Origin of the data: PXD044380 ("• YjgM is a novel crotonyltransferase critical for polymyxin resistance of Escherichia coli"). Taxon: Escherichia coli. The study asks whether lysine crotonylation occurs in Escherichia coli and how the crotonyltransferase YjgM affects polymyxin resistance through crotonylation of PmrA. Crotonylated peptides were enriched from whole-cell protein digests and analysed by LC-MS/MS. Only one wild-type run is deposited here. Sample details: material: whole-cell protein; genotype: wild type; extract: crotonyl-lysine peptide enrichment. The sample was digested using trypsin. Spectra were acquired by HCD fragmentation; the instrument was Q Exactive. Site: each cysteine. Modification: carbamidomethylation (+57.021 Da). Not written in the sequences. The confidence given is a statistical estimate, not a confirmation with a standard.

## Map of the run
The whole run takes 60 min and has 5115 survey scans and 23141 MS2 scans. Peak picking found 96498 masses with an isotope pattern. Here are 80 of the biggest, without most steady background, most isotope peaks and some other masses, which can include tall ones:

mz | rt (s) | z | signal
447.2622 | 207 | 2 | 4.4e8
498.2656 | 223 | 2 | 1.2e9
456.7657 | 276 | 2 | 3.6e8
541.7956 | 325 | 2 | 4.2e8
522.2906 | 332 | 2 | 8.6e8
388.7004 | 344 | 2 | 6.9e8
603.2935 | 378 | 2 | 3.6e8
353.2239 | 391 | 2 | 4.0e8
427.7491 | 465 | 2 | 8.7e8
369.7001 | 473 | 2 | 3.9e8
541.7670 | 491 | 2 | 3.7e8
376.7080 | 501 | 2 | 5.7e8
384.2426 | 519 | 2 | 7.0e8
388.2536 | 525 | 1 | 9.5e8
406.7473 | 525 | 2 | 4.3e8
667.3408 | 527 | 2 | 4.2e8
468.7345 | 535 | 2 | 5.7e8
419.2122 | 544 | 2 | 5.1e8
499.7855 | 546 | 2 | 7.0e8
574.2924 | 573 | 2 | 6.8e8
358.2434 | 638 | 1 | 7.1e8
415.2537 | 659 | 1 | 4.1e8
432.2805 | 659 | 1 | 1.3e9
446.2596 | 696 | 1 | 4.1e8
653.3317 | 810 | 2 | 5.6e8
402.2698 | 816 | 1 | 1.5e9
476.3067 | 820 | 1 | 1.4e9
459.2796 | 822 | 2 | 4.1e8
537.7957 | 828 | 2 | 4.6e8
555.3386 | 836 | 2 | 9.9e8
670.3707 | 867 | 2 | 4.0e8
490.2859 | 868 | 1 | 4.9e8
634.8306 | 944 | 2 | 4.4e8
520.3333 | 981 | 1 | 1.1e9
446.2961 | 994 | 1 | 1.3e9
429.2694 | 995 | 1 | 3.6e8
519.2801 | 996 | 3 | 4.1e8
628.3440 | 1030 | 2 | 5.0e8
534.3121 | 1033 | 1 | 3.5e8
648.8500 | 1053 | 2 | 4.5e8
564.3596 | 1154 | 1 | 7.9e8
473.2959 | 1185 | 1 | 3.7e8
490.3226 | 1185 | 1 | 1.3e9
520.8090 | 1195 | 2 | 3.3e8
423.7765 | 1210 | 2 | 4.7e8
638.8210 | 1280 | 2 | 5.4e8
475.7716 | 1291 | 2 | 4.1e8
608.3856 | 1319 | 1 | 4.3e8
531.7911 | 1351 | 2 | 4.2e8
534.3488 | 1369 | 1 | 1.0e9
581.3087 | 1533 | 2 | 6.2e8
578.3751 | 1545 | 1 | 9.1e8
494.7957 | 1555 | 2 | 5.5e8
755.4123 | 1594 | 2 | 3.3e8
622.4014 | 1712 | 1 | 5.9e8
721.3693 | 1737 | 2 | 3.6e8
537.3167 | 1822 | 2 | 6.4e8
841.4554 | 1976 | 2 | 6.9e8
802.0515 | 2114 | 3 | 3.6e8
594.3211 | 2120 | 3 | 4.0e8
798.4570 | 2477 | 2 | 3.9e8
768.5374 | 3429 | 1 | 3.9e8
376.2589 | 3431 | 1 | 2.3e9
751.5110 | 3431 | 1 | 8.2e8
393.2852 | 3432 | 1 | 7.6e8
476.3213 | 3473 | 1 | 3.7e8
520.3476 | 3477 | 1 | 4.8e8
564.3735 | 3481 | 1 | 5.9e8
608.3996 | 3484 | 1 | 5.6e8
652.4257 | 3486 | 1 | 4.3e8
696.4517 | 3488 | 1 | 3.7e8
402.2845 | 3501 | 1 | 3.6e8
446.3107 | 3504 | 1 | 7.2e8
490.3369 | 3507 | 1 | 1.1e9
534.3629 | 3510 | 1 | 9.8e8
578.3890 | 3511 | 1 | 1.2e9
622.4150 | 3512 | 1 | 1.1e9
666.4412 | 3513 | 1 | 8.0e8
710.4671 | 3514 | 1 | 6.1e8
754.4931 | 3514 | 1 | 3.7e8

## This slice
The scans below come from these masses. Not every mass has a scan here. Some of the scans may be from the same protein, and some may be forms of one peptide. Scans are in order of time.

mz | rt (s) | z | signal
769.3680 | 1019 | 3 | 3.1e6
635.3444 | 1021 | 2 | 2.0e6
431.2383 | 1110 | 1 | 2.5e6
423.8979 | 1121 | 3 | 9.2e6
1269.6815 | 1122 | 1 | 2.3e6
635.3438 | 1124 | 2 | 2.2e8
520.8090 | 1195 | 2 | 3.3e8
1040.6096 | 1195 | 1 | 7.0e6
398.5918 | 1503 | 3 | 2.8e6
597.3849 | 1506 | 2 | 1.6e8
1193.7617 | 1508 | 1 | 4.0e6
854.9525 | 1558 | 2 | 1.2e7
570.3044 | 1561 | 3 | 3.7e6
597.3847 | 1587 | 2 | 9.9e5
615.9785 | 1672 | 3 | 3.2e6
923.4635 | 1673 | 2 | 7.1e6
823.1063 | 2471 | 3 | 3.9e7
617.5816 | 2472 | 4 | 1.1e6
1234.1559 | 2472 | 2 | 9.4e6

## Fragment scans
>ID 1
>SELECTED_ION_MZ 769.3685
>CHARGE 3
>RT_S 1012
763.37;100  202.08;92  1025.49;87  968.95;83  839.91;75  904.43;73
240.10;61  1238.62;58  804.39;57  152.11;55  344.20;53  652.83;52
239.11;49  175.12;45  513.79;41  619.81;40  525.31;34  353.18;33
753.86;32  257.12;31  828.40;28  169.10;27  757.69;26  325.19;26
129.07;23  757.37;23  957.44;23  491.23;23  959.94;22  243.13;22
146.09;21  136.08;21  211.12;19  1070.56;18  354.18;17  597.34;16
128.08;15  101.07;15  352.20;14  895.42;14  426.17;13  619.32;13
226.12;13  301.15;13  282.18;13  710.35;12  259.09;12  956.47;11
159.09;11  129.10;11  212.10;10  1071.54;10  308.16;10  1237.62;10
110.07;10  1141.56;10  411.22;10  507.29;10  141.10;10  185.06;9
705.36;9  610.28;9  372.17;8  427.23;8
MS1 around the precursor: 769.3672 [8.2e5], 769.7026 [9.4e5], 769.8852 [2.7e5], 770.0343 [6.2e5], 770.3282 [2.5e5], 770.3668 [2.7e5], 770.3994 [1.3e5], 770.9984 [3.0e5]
Assigned peaks:
- 175.12: y1 +R
- 513.79: y7++
- 652.83: y9++ +YD
- 710.35: y10++ +D
- 753.86: y11++ +S
- 804.39: y12++ +T
- 839.91: y13++ +A
- 904.43: y14++ +E
- 968.95: y15++ +E
- 1025.49: y16++ +I
- 257.12: b2 +QQ
- 895.42: y14-H2O++
- 959.94: y15-H2O++
- 239.11: b2-H2O
- 240.10: b2-NH3
- 352.20: b3-H2O
- 353.18: b3-NH3
- 610.28: b5-H2O
- 101.07: a1
- 763.37: parent-H2O+++
- 243.13: internal IE
- 259.09: internal EE
- 136.08: Y immonium
Top candidate: QQIEEATSDYDREK(cr)LQER, probability 99%

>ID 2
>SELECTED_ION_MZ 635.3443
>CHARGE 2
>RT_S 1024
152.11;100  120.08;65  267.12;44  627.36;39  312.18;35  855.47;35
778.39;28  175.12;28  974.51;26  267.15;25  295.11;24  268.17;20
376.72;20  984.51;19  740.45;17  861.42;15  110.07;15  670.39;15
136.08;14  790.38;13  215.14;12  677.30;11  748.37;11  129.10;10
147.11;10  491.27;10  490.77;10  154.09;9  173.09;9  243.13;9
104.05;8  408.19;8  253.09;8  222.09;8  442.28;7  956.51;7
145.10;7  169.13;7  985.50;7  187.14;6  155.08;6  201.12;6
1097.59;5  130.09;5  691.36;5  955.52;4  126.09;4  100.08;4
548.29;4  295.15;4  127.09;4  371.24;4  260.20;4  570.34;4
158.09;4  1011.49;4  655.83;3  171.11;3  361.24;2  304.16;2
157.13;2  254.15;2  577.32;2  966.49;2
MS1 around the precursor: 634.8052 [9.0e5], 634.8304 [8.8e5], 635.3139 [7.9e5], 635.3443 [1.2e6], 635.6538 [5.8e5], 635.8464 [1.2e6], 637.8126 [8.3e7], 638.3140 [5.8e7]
Assigned peaks:
- 175.12: y1 +R
- 371.24: y2 +K(cr)
- 442.28: y3 +A
- 570.34: y4 +Q
- 627.36: y5 +G
- 740.45: y6 +L
- 855.47: y7 +D
- 984.51: y8 +E
- 1097.59: y9 +L
- 173.09: b2 +AT
- 548.29: b10++
- 158.09: y1-NH3
- 966.49: y8-H2O
- 155.08: b2-H2O
- 268.17: b3-H2O
- 145.10: a2
Top candidate: ATLEDLGQAK(cr)R, probability 99%

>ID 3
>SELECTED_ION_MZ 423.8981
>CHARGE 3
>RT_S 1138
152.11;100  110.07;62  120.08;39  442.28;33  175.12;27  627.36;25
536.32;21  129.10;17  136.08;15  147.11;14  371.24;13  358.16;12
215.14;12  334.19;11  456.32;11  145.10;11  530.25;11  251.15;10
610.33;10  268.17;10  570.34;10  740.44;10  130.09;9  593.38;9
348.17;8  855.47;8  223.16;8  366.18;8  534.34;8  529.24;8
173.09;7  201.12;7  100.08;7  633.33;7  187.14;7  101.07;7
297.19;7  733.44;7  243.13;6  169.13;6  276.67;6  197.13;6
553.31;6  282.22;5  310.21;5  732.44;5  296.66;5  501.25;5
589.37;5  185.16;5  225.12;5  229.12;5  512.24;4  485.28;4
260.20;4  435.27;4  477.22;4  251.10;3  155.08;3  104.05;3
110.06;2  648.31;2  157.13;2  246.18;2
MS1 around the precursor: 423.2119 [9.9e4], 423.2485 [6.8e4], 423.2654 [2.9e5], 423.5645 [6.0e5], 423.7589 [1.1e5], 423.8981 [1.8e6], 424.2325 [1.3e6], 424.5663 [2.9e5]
The same neutral mass as scan 2, in a different charge state, but 2 min later. Recurring here: that scan's b2, y1, y2, y3, y4, y5, y6 and y7.
Assigned peaks:
- 175.12: y1 +R
- 371.24: y2 +K(cr)
- 442.28: y3 +A
- 570.34: y4 +Q
- 627.36: y5 +G
- 740.44: y6 +L
- 855.47: y7 +D
- 173.09: b2 +AT
- 530.25: b5 +LED
- 553.31: y4-NH3
- 610.33: y5-NH3
- 155.08: b2-H2O
- 268.17: b3-H2O
- 512.24: b5-H2O
- 145.10: a2
- 358.16: internal LED
- 101.07: Q immonium
Top candidate: ATLEDLGQAK(cr)R, probability 99%

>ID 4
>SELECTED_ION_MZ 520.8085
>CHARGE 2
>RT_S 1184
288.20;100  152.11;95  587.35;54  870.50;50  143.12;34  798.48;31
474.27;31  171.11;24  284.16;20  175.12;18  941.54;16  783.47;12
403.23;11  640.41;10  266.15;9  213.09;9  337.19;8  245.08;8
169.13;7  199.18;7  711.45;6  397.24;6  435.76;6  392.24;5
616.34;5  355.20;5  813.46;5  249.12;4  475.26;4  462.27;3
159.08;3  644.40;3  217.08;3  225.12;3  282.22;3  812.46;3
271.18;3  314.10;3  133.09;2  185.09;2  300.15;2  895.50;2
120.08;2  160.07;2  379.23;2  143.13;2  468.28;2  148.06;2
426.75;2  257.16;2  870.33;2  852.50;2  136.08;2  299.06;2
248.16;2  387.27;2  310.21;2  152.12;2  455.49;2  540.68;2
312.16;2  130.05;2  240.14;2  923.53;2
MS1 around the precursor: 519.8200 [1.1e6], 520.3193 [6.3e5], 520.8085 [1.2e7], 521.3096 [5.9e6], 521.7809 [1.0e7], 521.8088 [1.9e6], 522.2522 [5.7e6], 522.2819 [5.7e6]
Assigned peaks:
- 175.12: y1 +R
- 288.20: y2 +L
- 403.23: y3 +D
- 474.27: y4 +A
- 587.35: y5 +L
- 783.47: y6 +K(cr)
- 392.24: y6++
- 870.50: y7 +S
- 435.76: y7++
- 941.54: y8 +A
- 171.11: b2 +VA
- 271.18: y2-NH3
- 852.50: y7-H2O
- 426.75: y7-H2O++
- 923.53: y8-H2O
- 462.27: y8-H2O++
- 240.14: b3-H2O
- 143.12: a2
- 159.08: internal AS
- 266.15: internal SK(cr)-H2O
- 282.22: internal K(cr)L-CO
- 284.16: internal SK(cr)
- 300.15: internal LAD
- 310.21: internal K(cr)L
- 337.19: internal ASK(cr)-H2O
- 355.20: internal ASK(cr)
- 379.23: internal SK(cr)L-H2O
- 397.24: internal SK(cr)L
- 468.28: internal ASK(cr)L
Top candidate: VASK(cr)LADLR, probability 99%

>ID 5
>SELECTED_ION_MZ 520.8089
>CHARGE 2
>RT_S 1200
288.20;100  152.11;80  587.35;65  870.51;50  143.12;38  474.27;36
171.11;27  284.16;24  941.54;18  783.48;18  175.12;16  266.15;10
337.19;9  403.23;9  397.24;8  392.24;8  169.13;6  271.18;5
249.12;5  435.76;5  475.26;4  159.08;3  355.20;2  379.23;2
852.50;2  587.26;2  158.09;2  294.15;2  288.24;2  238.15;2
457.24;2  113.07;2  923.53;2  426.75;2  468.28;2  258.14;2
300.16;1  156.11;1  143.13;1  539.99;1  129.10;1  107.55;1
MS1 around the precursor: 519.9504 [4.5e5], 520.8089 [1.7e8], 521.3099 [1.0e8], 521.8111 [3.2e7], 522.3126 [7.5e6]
The same precursor as scan 4 and at about the same time. Shared peaks include scan 4's y3, y4, y5, y6, y6++, y7, y7++ and y8.
Assigned peaks:
- 175.12: y1 +R
- 288.20: y2 +L
- 403.23: y3 +D
- 474.27: y4 +A
- 587.35: y5 +L
- 783.48: y6 +K(cr)
- 392.24: y6++
- 870.51: y7 +S
- 435.76: y7++
- 941.54: y8 +A
- 171.11: b2 +VA
- 258.14: b3 +S
- 158.09: y1-NH3
- 271.18: y2-NH3
- 457.24: y4-NH3
- 852.50: y7-H2O
- 426.75: y7-H2O++
- 923.53: y8-H2O
- 143.12: a2
- 159.08: internal AS
- 266.15: internal SK(cr)-H2O
- 284.16: internal SK(cr)
- 337.19: internal ASK(cr)-H2O
- 355.20: internal ASK(cr)
- 379.23: internal SK(cr)L-H2O
- 397.24: internal SK(cr)L
- 468.28: internal ASK(cr)L
Top candidate: VASK(cr)LADLR, probability 99%

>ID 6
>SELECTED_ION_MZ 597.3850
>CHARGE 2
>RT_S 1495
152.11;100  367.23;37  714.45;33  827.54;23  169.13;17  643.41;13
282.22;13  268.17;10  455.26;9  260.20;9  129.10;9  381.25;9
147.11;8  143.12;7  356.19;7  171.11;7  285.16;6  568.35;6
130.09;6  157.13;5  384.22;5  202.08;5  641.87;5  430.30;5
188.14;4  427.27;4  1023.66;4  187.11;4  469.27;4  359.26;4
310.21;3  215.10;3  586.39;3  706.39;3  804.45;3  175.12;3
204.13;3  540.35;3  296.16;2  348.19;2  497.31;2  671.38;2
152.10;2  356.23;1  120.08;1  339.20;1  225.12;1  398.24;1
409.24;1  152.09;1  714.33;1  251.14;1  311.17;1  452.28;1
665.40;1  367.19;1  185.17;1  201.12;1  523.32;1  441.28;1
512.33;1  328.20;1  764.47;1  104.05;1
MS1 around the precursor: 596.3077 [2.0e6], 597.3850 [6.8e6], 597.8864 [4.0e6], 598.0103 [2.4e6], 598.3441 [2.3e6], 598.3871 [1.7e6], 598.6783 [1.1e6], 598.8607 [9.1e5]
Assigned peaks:
- 147.11: y1 +K
- 260.20: y2 +I
- 359.26: y3 +V
- 430.30: y4 +A
- 586.39: y6 +GV
- 643.41: y7 +G
- 714.45: y8 +A
- 827.54: y9 +L
- 1023.66: y10 +K(cr)
- 512.33: y10++
- 171.11: b2 +VA
- 367.23: b3 +K(cr)
- 665.40: b7
- 764.47: b8 +V
- 129.10: y1-H2O
- 130.09: y1-NH3
- 143.12: a2
- 285.16: internal AGGV
- 381.25: internal AK(cr)L
- 452.28: internal AK(cr)LA
Top candidate: VAK(cr)LAGGVAVIK, probability 99%

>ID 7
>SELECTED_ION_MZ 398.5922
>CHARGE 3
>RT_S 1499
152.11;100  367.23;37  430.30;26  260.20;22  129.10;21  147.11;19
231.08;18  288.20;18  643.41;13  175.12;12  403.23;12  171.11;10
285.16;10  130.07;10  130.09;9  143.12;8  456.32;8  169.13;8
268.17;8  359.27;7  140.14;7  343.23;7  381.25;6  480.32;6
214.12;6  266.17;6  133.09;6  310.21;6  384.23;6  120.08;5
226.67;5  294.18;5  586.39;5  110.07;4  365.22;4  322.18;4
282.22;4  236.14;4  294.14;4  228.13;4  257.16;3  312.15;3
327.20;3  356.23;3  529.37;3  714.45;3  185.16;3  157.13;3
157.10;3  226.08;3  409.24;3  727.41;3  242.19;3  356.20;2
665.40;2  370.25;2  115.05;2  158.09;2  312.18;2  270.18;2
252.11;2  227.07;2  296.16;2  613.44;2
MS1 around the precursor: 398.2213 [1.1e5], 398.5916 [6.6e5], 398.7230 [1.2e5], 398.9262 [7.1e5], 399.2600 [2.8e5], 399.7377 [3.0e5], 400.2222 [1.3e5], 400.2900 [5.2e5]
Same neutral mass as scan 6, at another charge and at about the same time. The peaks in common include scan 6's b7, y1, y2, y3, y4, y6, y7 and y8.
Assigned peaks:
- 147.11: y1 +K
- 260.20: y2 +I
- 359.27: y3 +V
- 430.30: y4 +A
- 529.37: y5 +V
- 586.39: y6 +G
- 643.41: y7 +G
- 714.45: y8 +A
- 171.11: b2 +VA
- 367.23: b3 +K(cr)
- 480.32: b4 +L
- 665.40: b7 +AGG
- 129.10: y1-H2O
- 130.09: y1-NH3
- 242.19: y2-H2O
- 143.12: a2
- 214.12: internal GGV
- 228.13: internal GVA
- 270.18: internal VAV
- 285.16: internal AGGV
- 327.20: internal GVAV
- 381.25: internal AK(cr)L
Top candidate: VAK(cr)LAGGVAVIK, probability 99%

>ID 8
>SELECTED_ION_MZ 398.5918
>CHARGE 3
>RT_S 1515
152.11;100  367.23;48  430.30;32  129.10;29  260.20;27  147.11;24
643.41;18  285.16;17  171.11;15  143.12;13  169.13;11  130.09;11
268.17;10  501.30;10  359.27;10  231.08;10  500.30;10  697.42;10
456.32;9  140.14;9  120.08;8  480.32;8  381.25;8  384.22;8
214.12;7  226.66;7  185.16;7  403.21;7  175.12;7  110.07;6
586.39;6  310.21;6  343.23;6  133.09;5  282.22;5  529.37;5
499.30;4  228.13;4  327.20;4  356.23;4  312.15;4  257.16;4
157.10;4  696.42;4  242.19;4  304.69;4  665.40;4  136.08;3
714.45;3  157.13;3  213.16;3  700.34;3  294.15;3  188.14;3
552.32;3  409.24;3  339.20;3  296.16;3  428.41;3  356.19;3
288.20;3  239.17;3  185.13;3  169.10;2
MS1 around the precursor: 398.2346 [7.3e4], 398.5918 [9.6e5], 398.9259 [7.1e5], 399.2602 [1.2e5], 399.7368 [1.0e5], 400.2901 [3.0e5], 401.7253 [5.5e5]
The same precursor as scan 7 and at about the same time. Shared peaks include that scan's y1, y2, y3, y4, y5, y6, y7 and y8.
Assigned peaks:
- 147.11: y1 +K
- 260.20: y2 +I
- 359.27: y3 +V
- 430.30: y4 +A
- 529.37: y5 +V
- 586.39: y6 +G
- 643.41: y7 +G
- 714.45: y8 +A
- 171.11: b2 +VA
- 367.23: b3 +K(cr)
- 480.32: b4 +L
- 304.69: b6++ +AG
- 665.40: b7 +G
- 129.10: y1-H2O
- 130.09: y1-NH3
- 242.19: y2-H2O
- 697.42: y8-NH3
- 143.12: a2
- 214.12: internal GGV
- 228.13: internal GVA
- 285.16: internal AGGV
- 327.20: internal GVAV
- 381.25: internal AK(cr)L
Top candidate: VAK(cr)LAGGVAVIK, probability 99%

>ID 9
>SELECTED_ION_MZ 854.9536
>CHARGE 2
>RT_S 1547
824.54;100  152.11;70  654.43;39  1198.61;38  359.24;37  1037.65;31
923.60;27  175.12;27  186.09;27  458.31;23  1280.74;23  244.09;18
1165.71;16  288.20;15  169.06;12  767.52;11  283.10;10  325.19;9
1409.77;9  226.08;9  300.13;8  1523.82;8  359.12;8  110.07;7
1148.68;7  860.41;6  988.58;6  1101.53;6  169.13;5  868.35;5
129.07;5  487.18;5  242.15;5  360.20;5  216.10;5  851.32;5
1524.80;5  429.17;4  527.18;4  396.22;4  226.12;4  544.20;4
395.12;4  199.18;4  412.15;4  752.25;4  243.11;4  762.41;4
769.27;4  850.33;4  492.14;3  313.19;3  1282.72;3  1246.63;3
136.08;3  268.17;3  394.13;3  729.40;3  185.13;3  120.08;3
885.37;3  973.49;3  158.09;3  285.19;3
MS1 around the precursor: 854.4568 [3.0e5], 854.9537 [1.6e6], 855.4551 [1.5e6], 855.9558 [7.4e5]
Assigned peaks:
- 175.12: y1 +R
- 288.20: y2 +L
- 359.24: y3 +A
- 458.31: y4 +V
- 654.43: y5 +K(cr)
- 767.52: y6 +I
- 824.54: y7 +G
- 923.60: y8 +V
- 1037.65: y9 +N
- 1165.71: y10 +Q
- 1280.74: y11 +D
- 1409.77: y12 +E
- 1523.82: y13 +N
- 762.41: y13++
- 186.09: b2 +GQ
- 300.13: b3 +N
- 429.17: b4 +E
- 544.20: b5 +D
- 885.37: b8 +QNV
- 1148.68: y10-NH3
- 169.06: b2-NH3
- 283.10: b3-NH3
- 412.15: b4-NH3
- 527.18: b5-NH3
- 769.27: b7-NH3
- 868.35: b8-NH3
- 158.09: a2
- 185.13: internal AL
- 216.10: internal NE-CO
- 226.08: internal NE-H2O
- 243.11: internal QN
- 244.09: internal NE
- 359.12: internal NED
- 487.18: internal QNED
Top candidate: GQNEDQNVGIK(cr)VALR, probability 99%

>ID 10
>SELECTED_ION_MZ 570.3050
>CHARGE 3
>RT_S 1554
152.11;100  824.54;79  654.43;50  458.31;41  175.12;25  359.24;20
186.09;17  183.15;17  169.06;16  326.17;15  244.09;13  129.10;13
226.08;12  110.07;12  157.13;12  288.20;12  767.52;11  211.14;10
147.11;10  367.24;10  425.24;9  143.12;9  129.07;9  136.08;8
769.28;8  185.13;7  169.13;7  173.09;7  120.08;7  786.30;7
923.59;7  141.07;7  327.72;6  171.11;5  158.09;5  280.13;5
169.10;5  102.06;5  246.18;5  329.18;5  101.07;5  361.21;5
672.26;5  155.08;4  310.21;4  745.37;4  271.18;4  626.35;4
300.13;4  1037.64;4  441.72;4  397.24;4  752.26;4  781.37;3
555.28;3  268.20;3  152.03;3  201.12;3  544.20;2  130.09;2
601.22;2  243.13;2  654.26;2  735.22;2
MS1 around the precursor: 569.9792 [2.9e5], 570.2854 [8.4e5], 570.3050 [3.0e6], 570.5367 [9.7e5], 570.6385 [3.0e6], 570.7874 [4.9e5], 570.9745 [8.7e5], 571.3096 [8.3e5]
The same neutral mass as scan 9, at another charge and at about the same time. Recurring here: that scan's y2, y3, y4, y5, y6, y7, y8 and y9.
Assigned peaks:
- 175.12: y1 +R
- 288.20: y2 +L
- 359.24: y3 +A
- 458.31: y4 +V
- 654.43: y5 +K(cr)
- 327.72: y5++
- 767.52: y6 +I
- 824.54: y7 +G
- 923.59: y8 +V
- 1037.64: y9 +N
- 186.09: b2 +GQ
- 300.13: b3 +N
- 544.20: b5 +ED
- 672.26: b6 +Q
- 786.30: b7 +N
- 271.18: y2-NH3
- 169.06: b2-NH3
- 654.26: b6-H2O
- 769.28: b7-NH3
- 158.09: a2
- 143.12: internal GI-CO
- 157.13: internal AL-CO
- 171.11: internal GI
- 185.13: internal AL
- 226.08: internal NE-H2O
- 244.09: internal NE
- 310.21: internal IK(cr)
- 367.24: internal GIK(cr)
- 101.07: Q immonium
- 102.06: E immonium
Top candidate: GQNEDQNVGIK(cr)VALR, probability 99%

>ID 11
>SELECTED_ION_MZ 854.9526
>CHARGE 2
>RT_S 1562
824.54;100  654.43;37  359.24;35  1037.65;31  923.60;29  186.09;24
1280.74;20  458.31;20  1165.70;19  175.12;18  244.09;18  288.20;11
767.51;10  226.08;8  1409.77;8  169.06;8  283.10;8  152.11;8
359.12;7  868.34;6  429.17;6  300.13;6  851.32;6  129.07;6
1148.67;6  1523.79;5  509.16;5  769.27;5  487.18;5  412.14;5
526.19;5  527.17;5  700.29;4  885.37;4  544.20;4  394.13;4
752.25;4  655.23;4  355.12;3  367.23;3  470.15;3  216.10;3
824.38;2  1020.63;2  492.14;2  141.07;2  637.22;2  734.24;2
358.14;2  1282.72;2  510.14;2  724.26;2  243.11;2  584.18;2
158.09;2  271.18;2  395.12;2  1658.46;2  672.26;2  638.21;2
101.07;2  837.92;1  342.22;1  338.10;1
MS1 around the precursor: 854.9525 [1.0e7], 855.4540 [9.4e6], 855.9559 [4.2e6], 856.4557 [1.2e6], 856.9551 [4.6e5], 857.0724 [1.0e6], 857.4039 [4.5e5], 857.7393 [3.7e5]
Same precursor as scan 9 and at about the same time. Recurring here: that scan's y5, y6, y7, y8, y9, y10, y11 and y12.
Assigned peaks:
- 175.12: y1 +R
- 288.20: y2 +L
- 359.24: y3 +A
- 458.31: y4 +V
- 654.43: y5 +K(cr)
- 767.51: y6 +I
- 824.54: y7 +G
- 923.60: y8 +V
- 1037.65: y9 +N
- 1165.70: y10 +Q
- 1280.74: y11 +D
- 1409.77: y12 +E
- 186.09: b2 +GQ
- 300.13: b3 +N
- 429.17: b4 +E
- 544.20: b5 +D
- 672.26: b6 +Q
- 885.37: b8 +NV
- 271.18: y2-NH3
- 342.22: y3-NH3
- 169.06: b2-NH3
- 283.10: b3-NH3
- 412.14: b4-NH3
- 526.19: b5-H2O
- 527.17: b5-NH3
- 655.23: b6-NH3
- 769.27: b7-NH3
- 868.34: b8-NH3
- 158.09: a2
- 216.10: internal NE-CO
- 226.08: internal NE-H2O
- 243.11: internal QN
- 244.09: internal NE
- 358.14: internal DQN
- 359.12: internal NED
- 367.23: internal GIK(cr)
- 487.18: internal QNED
- 101.07: Q immonium
Top candidate: GQNEDQNVGIK(cr)VALR, probability 99%

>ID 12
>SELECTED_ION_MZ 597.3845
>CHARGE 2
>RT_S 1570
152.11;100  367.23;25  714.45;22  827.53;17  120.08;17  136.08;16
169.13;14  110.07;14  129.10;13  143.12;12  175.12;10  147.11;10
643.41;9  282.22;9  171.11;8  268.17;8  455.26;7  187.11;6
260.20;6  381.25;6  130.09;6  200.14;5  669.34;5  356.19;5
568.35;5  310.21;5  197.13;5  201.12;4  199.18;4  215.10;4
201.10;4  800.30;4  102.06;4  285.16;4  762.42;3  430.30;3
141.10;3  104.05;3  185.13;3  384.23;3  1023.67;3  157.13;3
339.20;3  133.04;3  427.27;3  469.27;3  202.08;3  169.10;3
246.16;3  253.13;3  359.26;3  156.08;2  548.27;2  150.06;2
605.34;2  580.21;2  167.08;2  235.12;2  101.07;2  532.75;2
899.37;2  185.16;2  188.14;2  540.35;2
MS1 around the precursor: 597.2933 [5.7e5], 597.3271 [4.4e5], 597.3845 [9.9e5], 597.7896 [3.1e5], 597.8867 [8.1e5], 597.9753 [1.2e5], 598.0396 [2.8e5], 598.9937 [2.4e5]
Same neutral mass as scan 7, at another charge. Shared peaks include scan 7's b2, b3, y1, y2, y3, y4, y7 and y8.
Assigned peaks:
- 147.11: y1 +K
- 260.20: y2 +I
- 359.26: y3 +V
- 430.30: y4 +A
- 643.41: y7 +GGV
- 714.45: y8 +A
- 827.53: y9 +L
- 1023.67: y10 +K(cr)
- 171.11: b2 +VA
- 367.23: b3 +K(cr)
- 129.10: y1-H2O
- 130.09: y1-NH3
- 143.12: a2
- 285.16: internal AGGV
- 381.25: internal AK(cr)L
Top candidate: VAK(cr)LAGGVAVIK, probability 99%

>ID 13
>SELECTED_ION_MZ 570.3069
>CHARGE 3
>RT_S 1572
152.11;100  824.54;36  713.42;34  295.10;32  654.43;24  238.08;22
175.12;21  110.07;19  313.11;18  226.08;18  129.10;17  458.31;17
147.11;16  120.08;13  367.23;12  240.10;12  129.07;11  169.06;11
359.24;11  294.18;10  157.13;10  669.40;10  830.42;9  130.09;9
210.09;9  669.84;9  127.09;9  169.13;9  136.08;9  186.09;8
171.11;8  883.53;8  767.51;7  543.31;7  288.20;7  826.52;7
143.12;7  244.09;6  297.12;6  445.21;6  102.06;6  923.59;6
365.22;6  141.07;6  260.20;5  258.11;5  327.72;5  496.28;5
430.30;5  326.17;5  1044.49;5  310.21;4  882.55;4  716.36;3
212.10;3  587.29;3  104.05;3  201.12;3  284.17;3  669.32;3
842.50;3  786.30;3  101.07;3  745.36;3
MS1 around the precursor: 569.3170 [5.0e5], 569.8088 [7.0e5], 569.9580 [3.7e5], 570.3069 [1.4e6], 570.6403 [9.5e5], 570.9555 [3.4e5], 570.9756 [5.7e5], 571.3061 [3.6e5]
The same precursor as scan 10 and at about the same time. Shared peaks include scan 10's y1, y2, y3, y4, y5, y5++, y6 and y7.
Assigned peaks:
- 175.12: y1 +R
- 288.20: y2 +L
- 359.24: y3 +A
- 458.31: y4 +V
- 654.43: y5 +K(cr)
- 327.72: y5++
- 767.51: y6 +I
- 824.54: y7 +G
- 186.09: b2 +GQ
- 786.30: b7
- 169.06: b2-NH3
- 367.23: internal GIK(cr)
- 101.07: Q immonium
- 102.06: E immonium
Top candidate: GQNEDQNVGIK(cr)VALR, probability 99%

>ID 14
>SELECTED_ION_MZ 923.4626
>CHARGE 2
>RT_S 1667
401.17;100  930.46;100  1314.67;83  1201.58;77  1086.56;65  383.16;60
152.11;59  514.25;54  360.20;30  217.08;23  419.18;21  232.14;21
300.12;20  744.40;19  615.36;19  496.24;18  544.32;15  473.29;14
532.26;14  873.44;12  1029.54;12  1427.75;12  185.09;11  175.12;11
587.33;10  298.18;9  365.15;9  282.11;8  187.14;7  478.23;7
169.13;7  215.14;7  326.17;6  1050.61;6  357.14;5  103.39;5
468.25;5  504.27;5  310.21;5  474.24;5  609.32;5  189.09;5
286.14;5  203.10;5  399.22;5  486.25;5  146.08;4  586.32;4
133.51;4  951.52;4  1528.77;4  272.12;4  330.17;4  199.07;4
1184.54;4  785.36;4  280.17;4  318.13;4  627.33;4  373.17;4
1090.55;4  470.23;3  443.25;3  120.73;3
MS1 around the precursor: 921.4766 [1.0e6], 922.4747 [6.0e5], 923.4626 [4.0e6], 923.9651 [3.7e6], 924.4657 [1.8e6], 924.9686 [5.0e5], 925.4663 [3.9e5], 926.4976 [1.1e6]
Assigned peaks:
- 175.12: y1 +R
- 232.14: y2 +G
- 360.20: y3 +Q
- 544.32: y5 +AI
- 615.36: y6 +A
- 744.40: y7 +E
- 873.44: y8 +E
- 930.46: y9 +G
- 1029.54: y10 +V
- 1086.56: y11 +G
- 1201.58: y12 +D
- 1314.67: y13 +I
- 1427.75: y14 +I
- 217.08: b2 +DT
- 318.13: b3 +T
- 419.18: b4 +T
- 532.26: b5 +I
- 199.07: b2-H2O
- 300.12: b3-H2O
- 401.17: b4-H2O
- 514.25: b5-H2O
- 627.33: b6-H2O
- 189.09: a2
- 504.27: a5
- 185.09: internal TT-H2O
- 187.14: internal TI-CO
- 203.10: internal TT
- 215.14: internal TI
- 272.12: internal DGV
- 286.14: internal IDG
- 399.22: internal IIDG
- 443.25: internal TIID
Top candidate: DTTTIIDGVGEEAAIQGR, probability 99%

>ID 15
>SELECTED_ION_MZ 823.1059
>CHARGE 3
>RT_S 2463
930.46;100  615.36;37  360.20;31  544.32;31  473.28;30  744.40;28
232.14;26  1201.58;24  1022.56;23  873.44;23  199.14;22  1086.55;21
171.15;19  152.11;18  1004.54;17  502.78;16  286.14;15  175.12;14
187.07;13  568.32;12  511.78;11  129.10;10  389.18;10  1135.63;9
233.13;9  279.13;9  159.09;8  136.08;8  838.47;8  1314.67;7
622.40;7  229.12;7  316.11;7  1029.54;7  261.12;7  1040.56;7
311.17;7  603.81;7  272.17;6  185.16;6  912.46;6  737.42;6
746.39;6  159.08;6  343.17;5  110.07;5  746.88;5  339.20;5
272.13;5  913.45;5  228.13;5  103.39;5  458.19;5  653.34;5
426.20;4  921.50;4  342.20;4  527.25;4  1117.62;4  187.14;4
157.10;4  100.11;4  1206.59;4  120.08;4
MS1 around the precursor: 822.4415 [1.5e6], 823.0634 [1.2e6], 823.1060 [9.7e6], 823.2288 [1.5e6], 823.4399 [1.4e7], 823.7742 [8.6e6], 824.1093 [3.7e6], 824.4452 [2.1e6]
Relative to scan 14, the neutral mass is about 621.39 Da heavier. The peaks in common include that scan's y6, y7, y8, y9, y10, y11, y12 and y13. Shifted by that mass: that scan's b2 to 838.47 (b7 here), b4 to 1040.56 (b9 here).
Assigned peaks:
- 175.12: y1 +R
- 232.14: y2 +G
- 360.20: y3 +Q
- 473.28: y4 +I
- 544.32: y5 +A
- 615.36: y6 +A
- 744.40: y7 +E
- 873.44: y8 +E
- 930.46: y9 +G
- 1029.54: y10 +V
- 1086.55: y11 +G
- 1201.58: y12 +D
- 1314.67: y13 +I
- 199.14: b2 +VV
- 622.40: b5 +INK(cr)
- 737.42: b6 +D
- 838.47: b7 +T
- 1040.56: b9 +TT
- 343.17: y3-NH3
- 912.46: y9-H2O
- 921.50: b8-H2O
- 1022.56: b9-H2O
- 511.78: b9-H2O++
- 1135.63: b10-H2O
- 568.32: b10-H2O++
- 171.15: a2
- 129.10: internal GV-CO
- 157.10: internal GV
- 159.08: internal GE-CO
- 187.07: internal GE
- 228.13: internal IN
- 229.12: internal ID
- 272.13: internal DGV
- 286.14: internal IDG
- 311.17: internal NK(cr)
- 316.11: internal GEE
- 342.20: internal IID
- 426.20: internal NK(cr)D
- 527.25: internal NK(cr)DT
Top candidate: VVINK(cr)DTTTIIDGVGEEAAIQGR, probability 99%

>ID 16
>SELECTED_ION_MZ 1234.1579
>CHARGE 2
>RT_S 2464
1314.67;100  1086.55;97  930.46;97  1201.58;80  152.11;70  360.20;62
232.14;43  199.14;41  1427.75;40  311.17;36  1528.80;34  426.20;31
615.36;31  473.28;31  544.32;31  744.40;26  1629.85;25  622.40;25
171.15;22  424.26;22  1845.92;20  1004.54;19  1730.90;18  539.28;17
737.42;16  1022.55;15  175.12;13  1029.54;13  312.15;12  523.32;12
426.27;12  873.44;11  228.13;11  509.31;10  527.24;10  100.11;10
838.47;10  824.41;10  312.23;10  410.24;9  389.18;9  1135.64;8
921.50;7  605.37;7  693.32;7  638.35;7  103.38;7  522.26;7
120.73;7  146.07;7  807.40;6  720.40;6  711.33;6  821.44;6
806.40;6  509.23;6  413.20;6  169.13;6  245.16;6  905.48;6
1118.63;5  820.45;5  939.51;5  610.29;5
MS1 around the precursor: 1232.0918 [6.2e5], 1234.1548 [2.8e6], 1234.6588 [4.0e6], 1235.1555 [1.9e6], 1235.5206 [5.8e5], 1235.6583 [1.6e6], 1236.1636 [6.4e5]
Same neutral mass as scan 15, at another charge and at about the same time. The peaks in common include scan 15's y6, y7, y8, y9, y10, y11, y12 and y13.
Assigned peaks:
- 175.12: y1 +R
- 232.14: y2 +G
- 360.20: y3 +Q
- 473.28: y4 +I
- 544.32: y5 +A
- 615.36: y6 +A
- 744.40: y7 +E
- 873.44: y8 +E
- 930.46: y9 +G
- 1029.54: y10 +V
- 1086.55: y11 +G
- 1201.58: y12 +D
- 1314.67: y13 +I
- 1427.75: y14 +I
- 1528.80: y15 +T
- 1629.85: y16 +T
- 1730.90: y17 +T
- 1845.92: y18 +D
- 199.14: b2 +VV
- 312.23: b3 +I
- 426.27: b4 +N
- 622.40: b5 +K(cr)
- 737.42: b6 +D
- 838.47: b7 +T
- 939.51: b8 +T
- 720.40: b6-NH3
- 820.45: b7-H2O
- 821.44: b7-NH3
- 921.50: b8-H2O
- 1022.55: b9-H2O
- 1135.64: b10-H2O
- 171.15: a2
- 228.13: internal IN
- 311.17: internal NK(cr)
- 413.20: internal K(cr)DT
- 424.26: internal INK(cr)
- 426.20: internal NK(cr)D
- 523.32: internal VINK(cr)
- 527.24: internal NK(cr)DT
- 539.28: internal INK(cr)D
Top candidate: VVINK(cr)DTTTIIDGVGEEAAIQGR, probability 99%

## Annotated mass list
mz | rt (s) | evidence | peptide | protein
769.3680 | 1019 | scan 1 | QQIEEATSDYDREK(cr)LQER | groEL
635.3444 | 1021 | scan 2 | ATLEDLGQAK(cr)R | groEL
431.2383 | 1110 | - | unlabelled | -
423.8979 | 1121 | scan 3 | ATLEDLGQAK(cr)R | groEL
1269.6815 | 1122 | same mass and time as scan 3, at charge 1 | ATLEDLGQAK(cr)R | groEL
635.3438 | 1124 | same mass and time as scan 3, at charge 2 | ATLEDLGQAK(cr)R | groEL
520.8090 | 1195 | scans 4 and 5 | VASK(cr)LADLR | groEL
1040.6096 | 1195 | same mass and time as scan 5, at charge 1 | VASK(cr)LADLR | groEL
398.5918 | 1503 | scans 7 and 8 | VAK(cr)LAGGVAVIK | groEL
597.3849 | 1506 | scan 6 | VAK(cr)LAGGVAVIK | groEL
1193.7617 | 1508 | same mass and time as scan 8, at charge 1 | VAK(cr)LAGGVAVIK | groEL
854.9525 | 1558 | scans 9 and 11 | GQNEDQNVGIK(cr)VALR | groEL
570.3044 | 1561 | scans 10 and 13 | GQNEDQNVGIK(cr)VALR | groEL
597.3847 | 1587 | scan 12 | VAK(cr)LAGGVAVIK | groEL
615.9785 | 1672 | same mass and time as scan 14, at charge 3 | DTTTIIDGVGEEAAIQGR | groEL
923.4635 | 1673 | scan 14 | DTTTIIDGVGEEAAIQGR | groEL
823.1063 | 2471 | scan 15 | VVINK(cr)DTTTIIDGVGEEAAIQGR | groEL
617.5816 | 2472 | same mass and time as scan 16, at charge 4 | VVINK(cr)DTTTIIDGVGEEAAIQGR | groEL
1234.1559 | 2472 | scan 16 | VVINK(cr)DTTTIIDGVGEEAAIQGR | groEL

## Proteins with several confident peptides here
- Scans 1, 2, 3, 4, 5, 6, 7, 8, 9, 10, 11, 12, 13, 14, 15 and 16: 7 peptides of Chaperonin GroEL (groEL, P0A6F7). These scans cover residues 312-345, 351-380 and 422-445 of its 548 residues.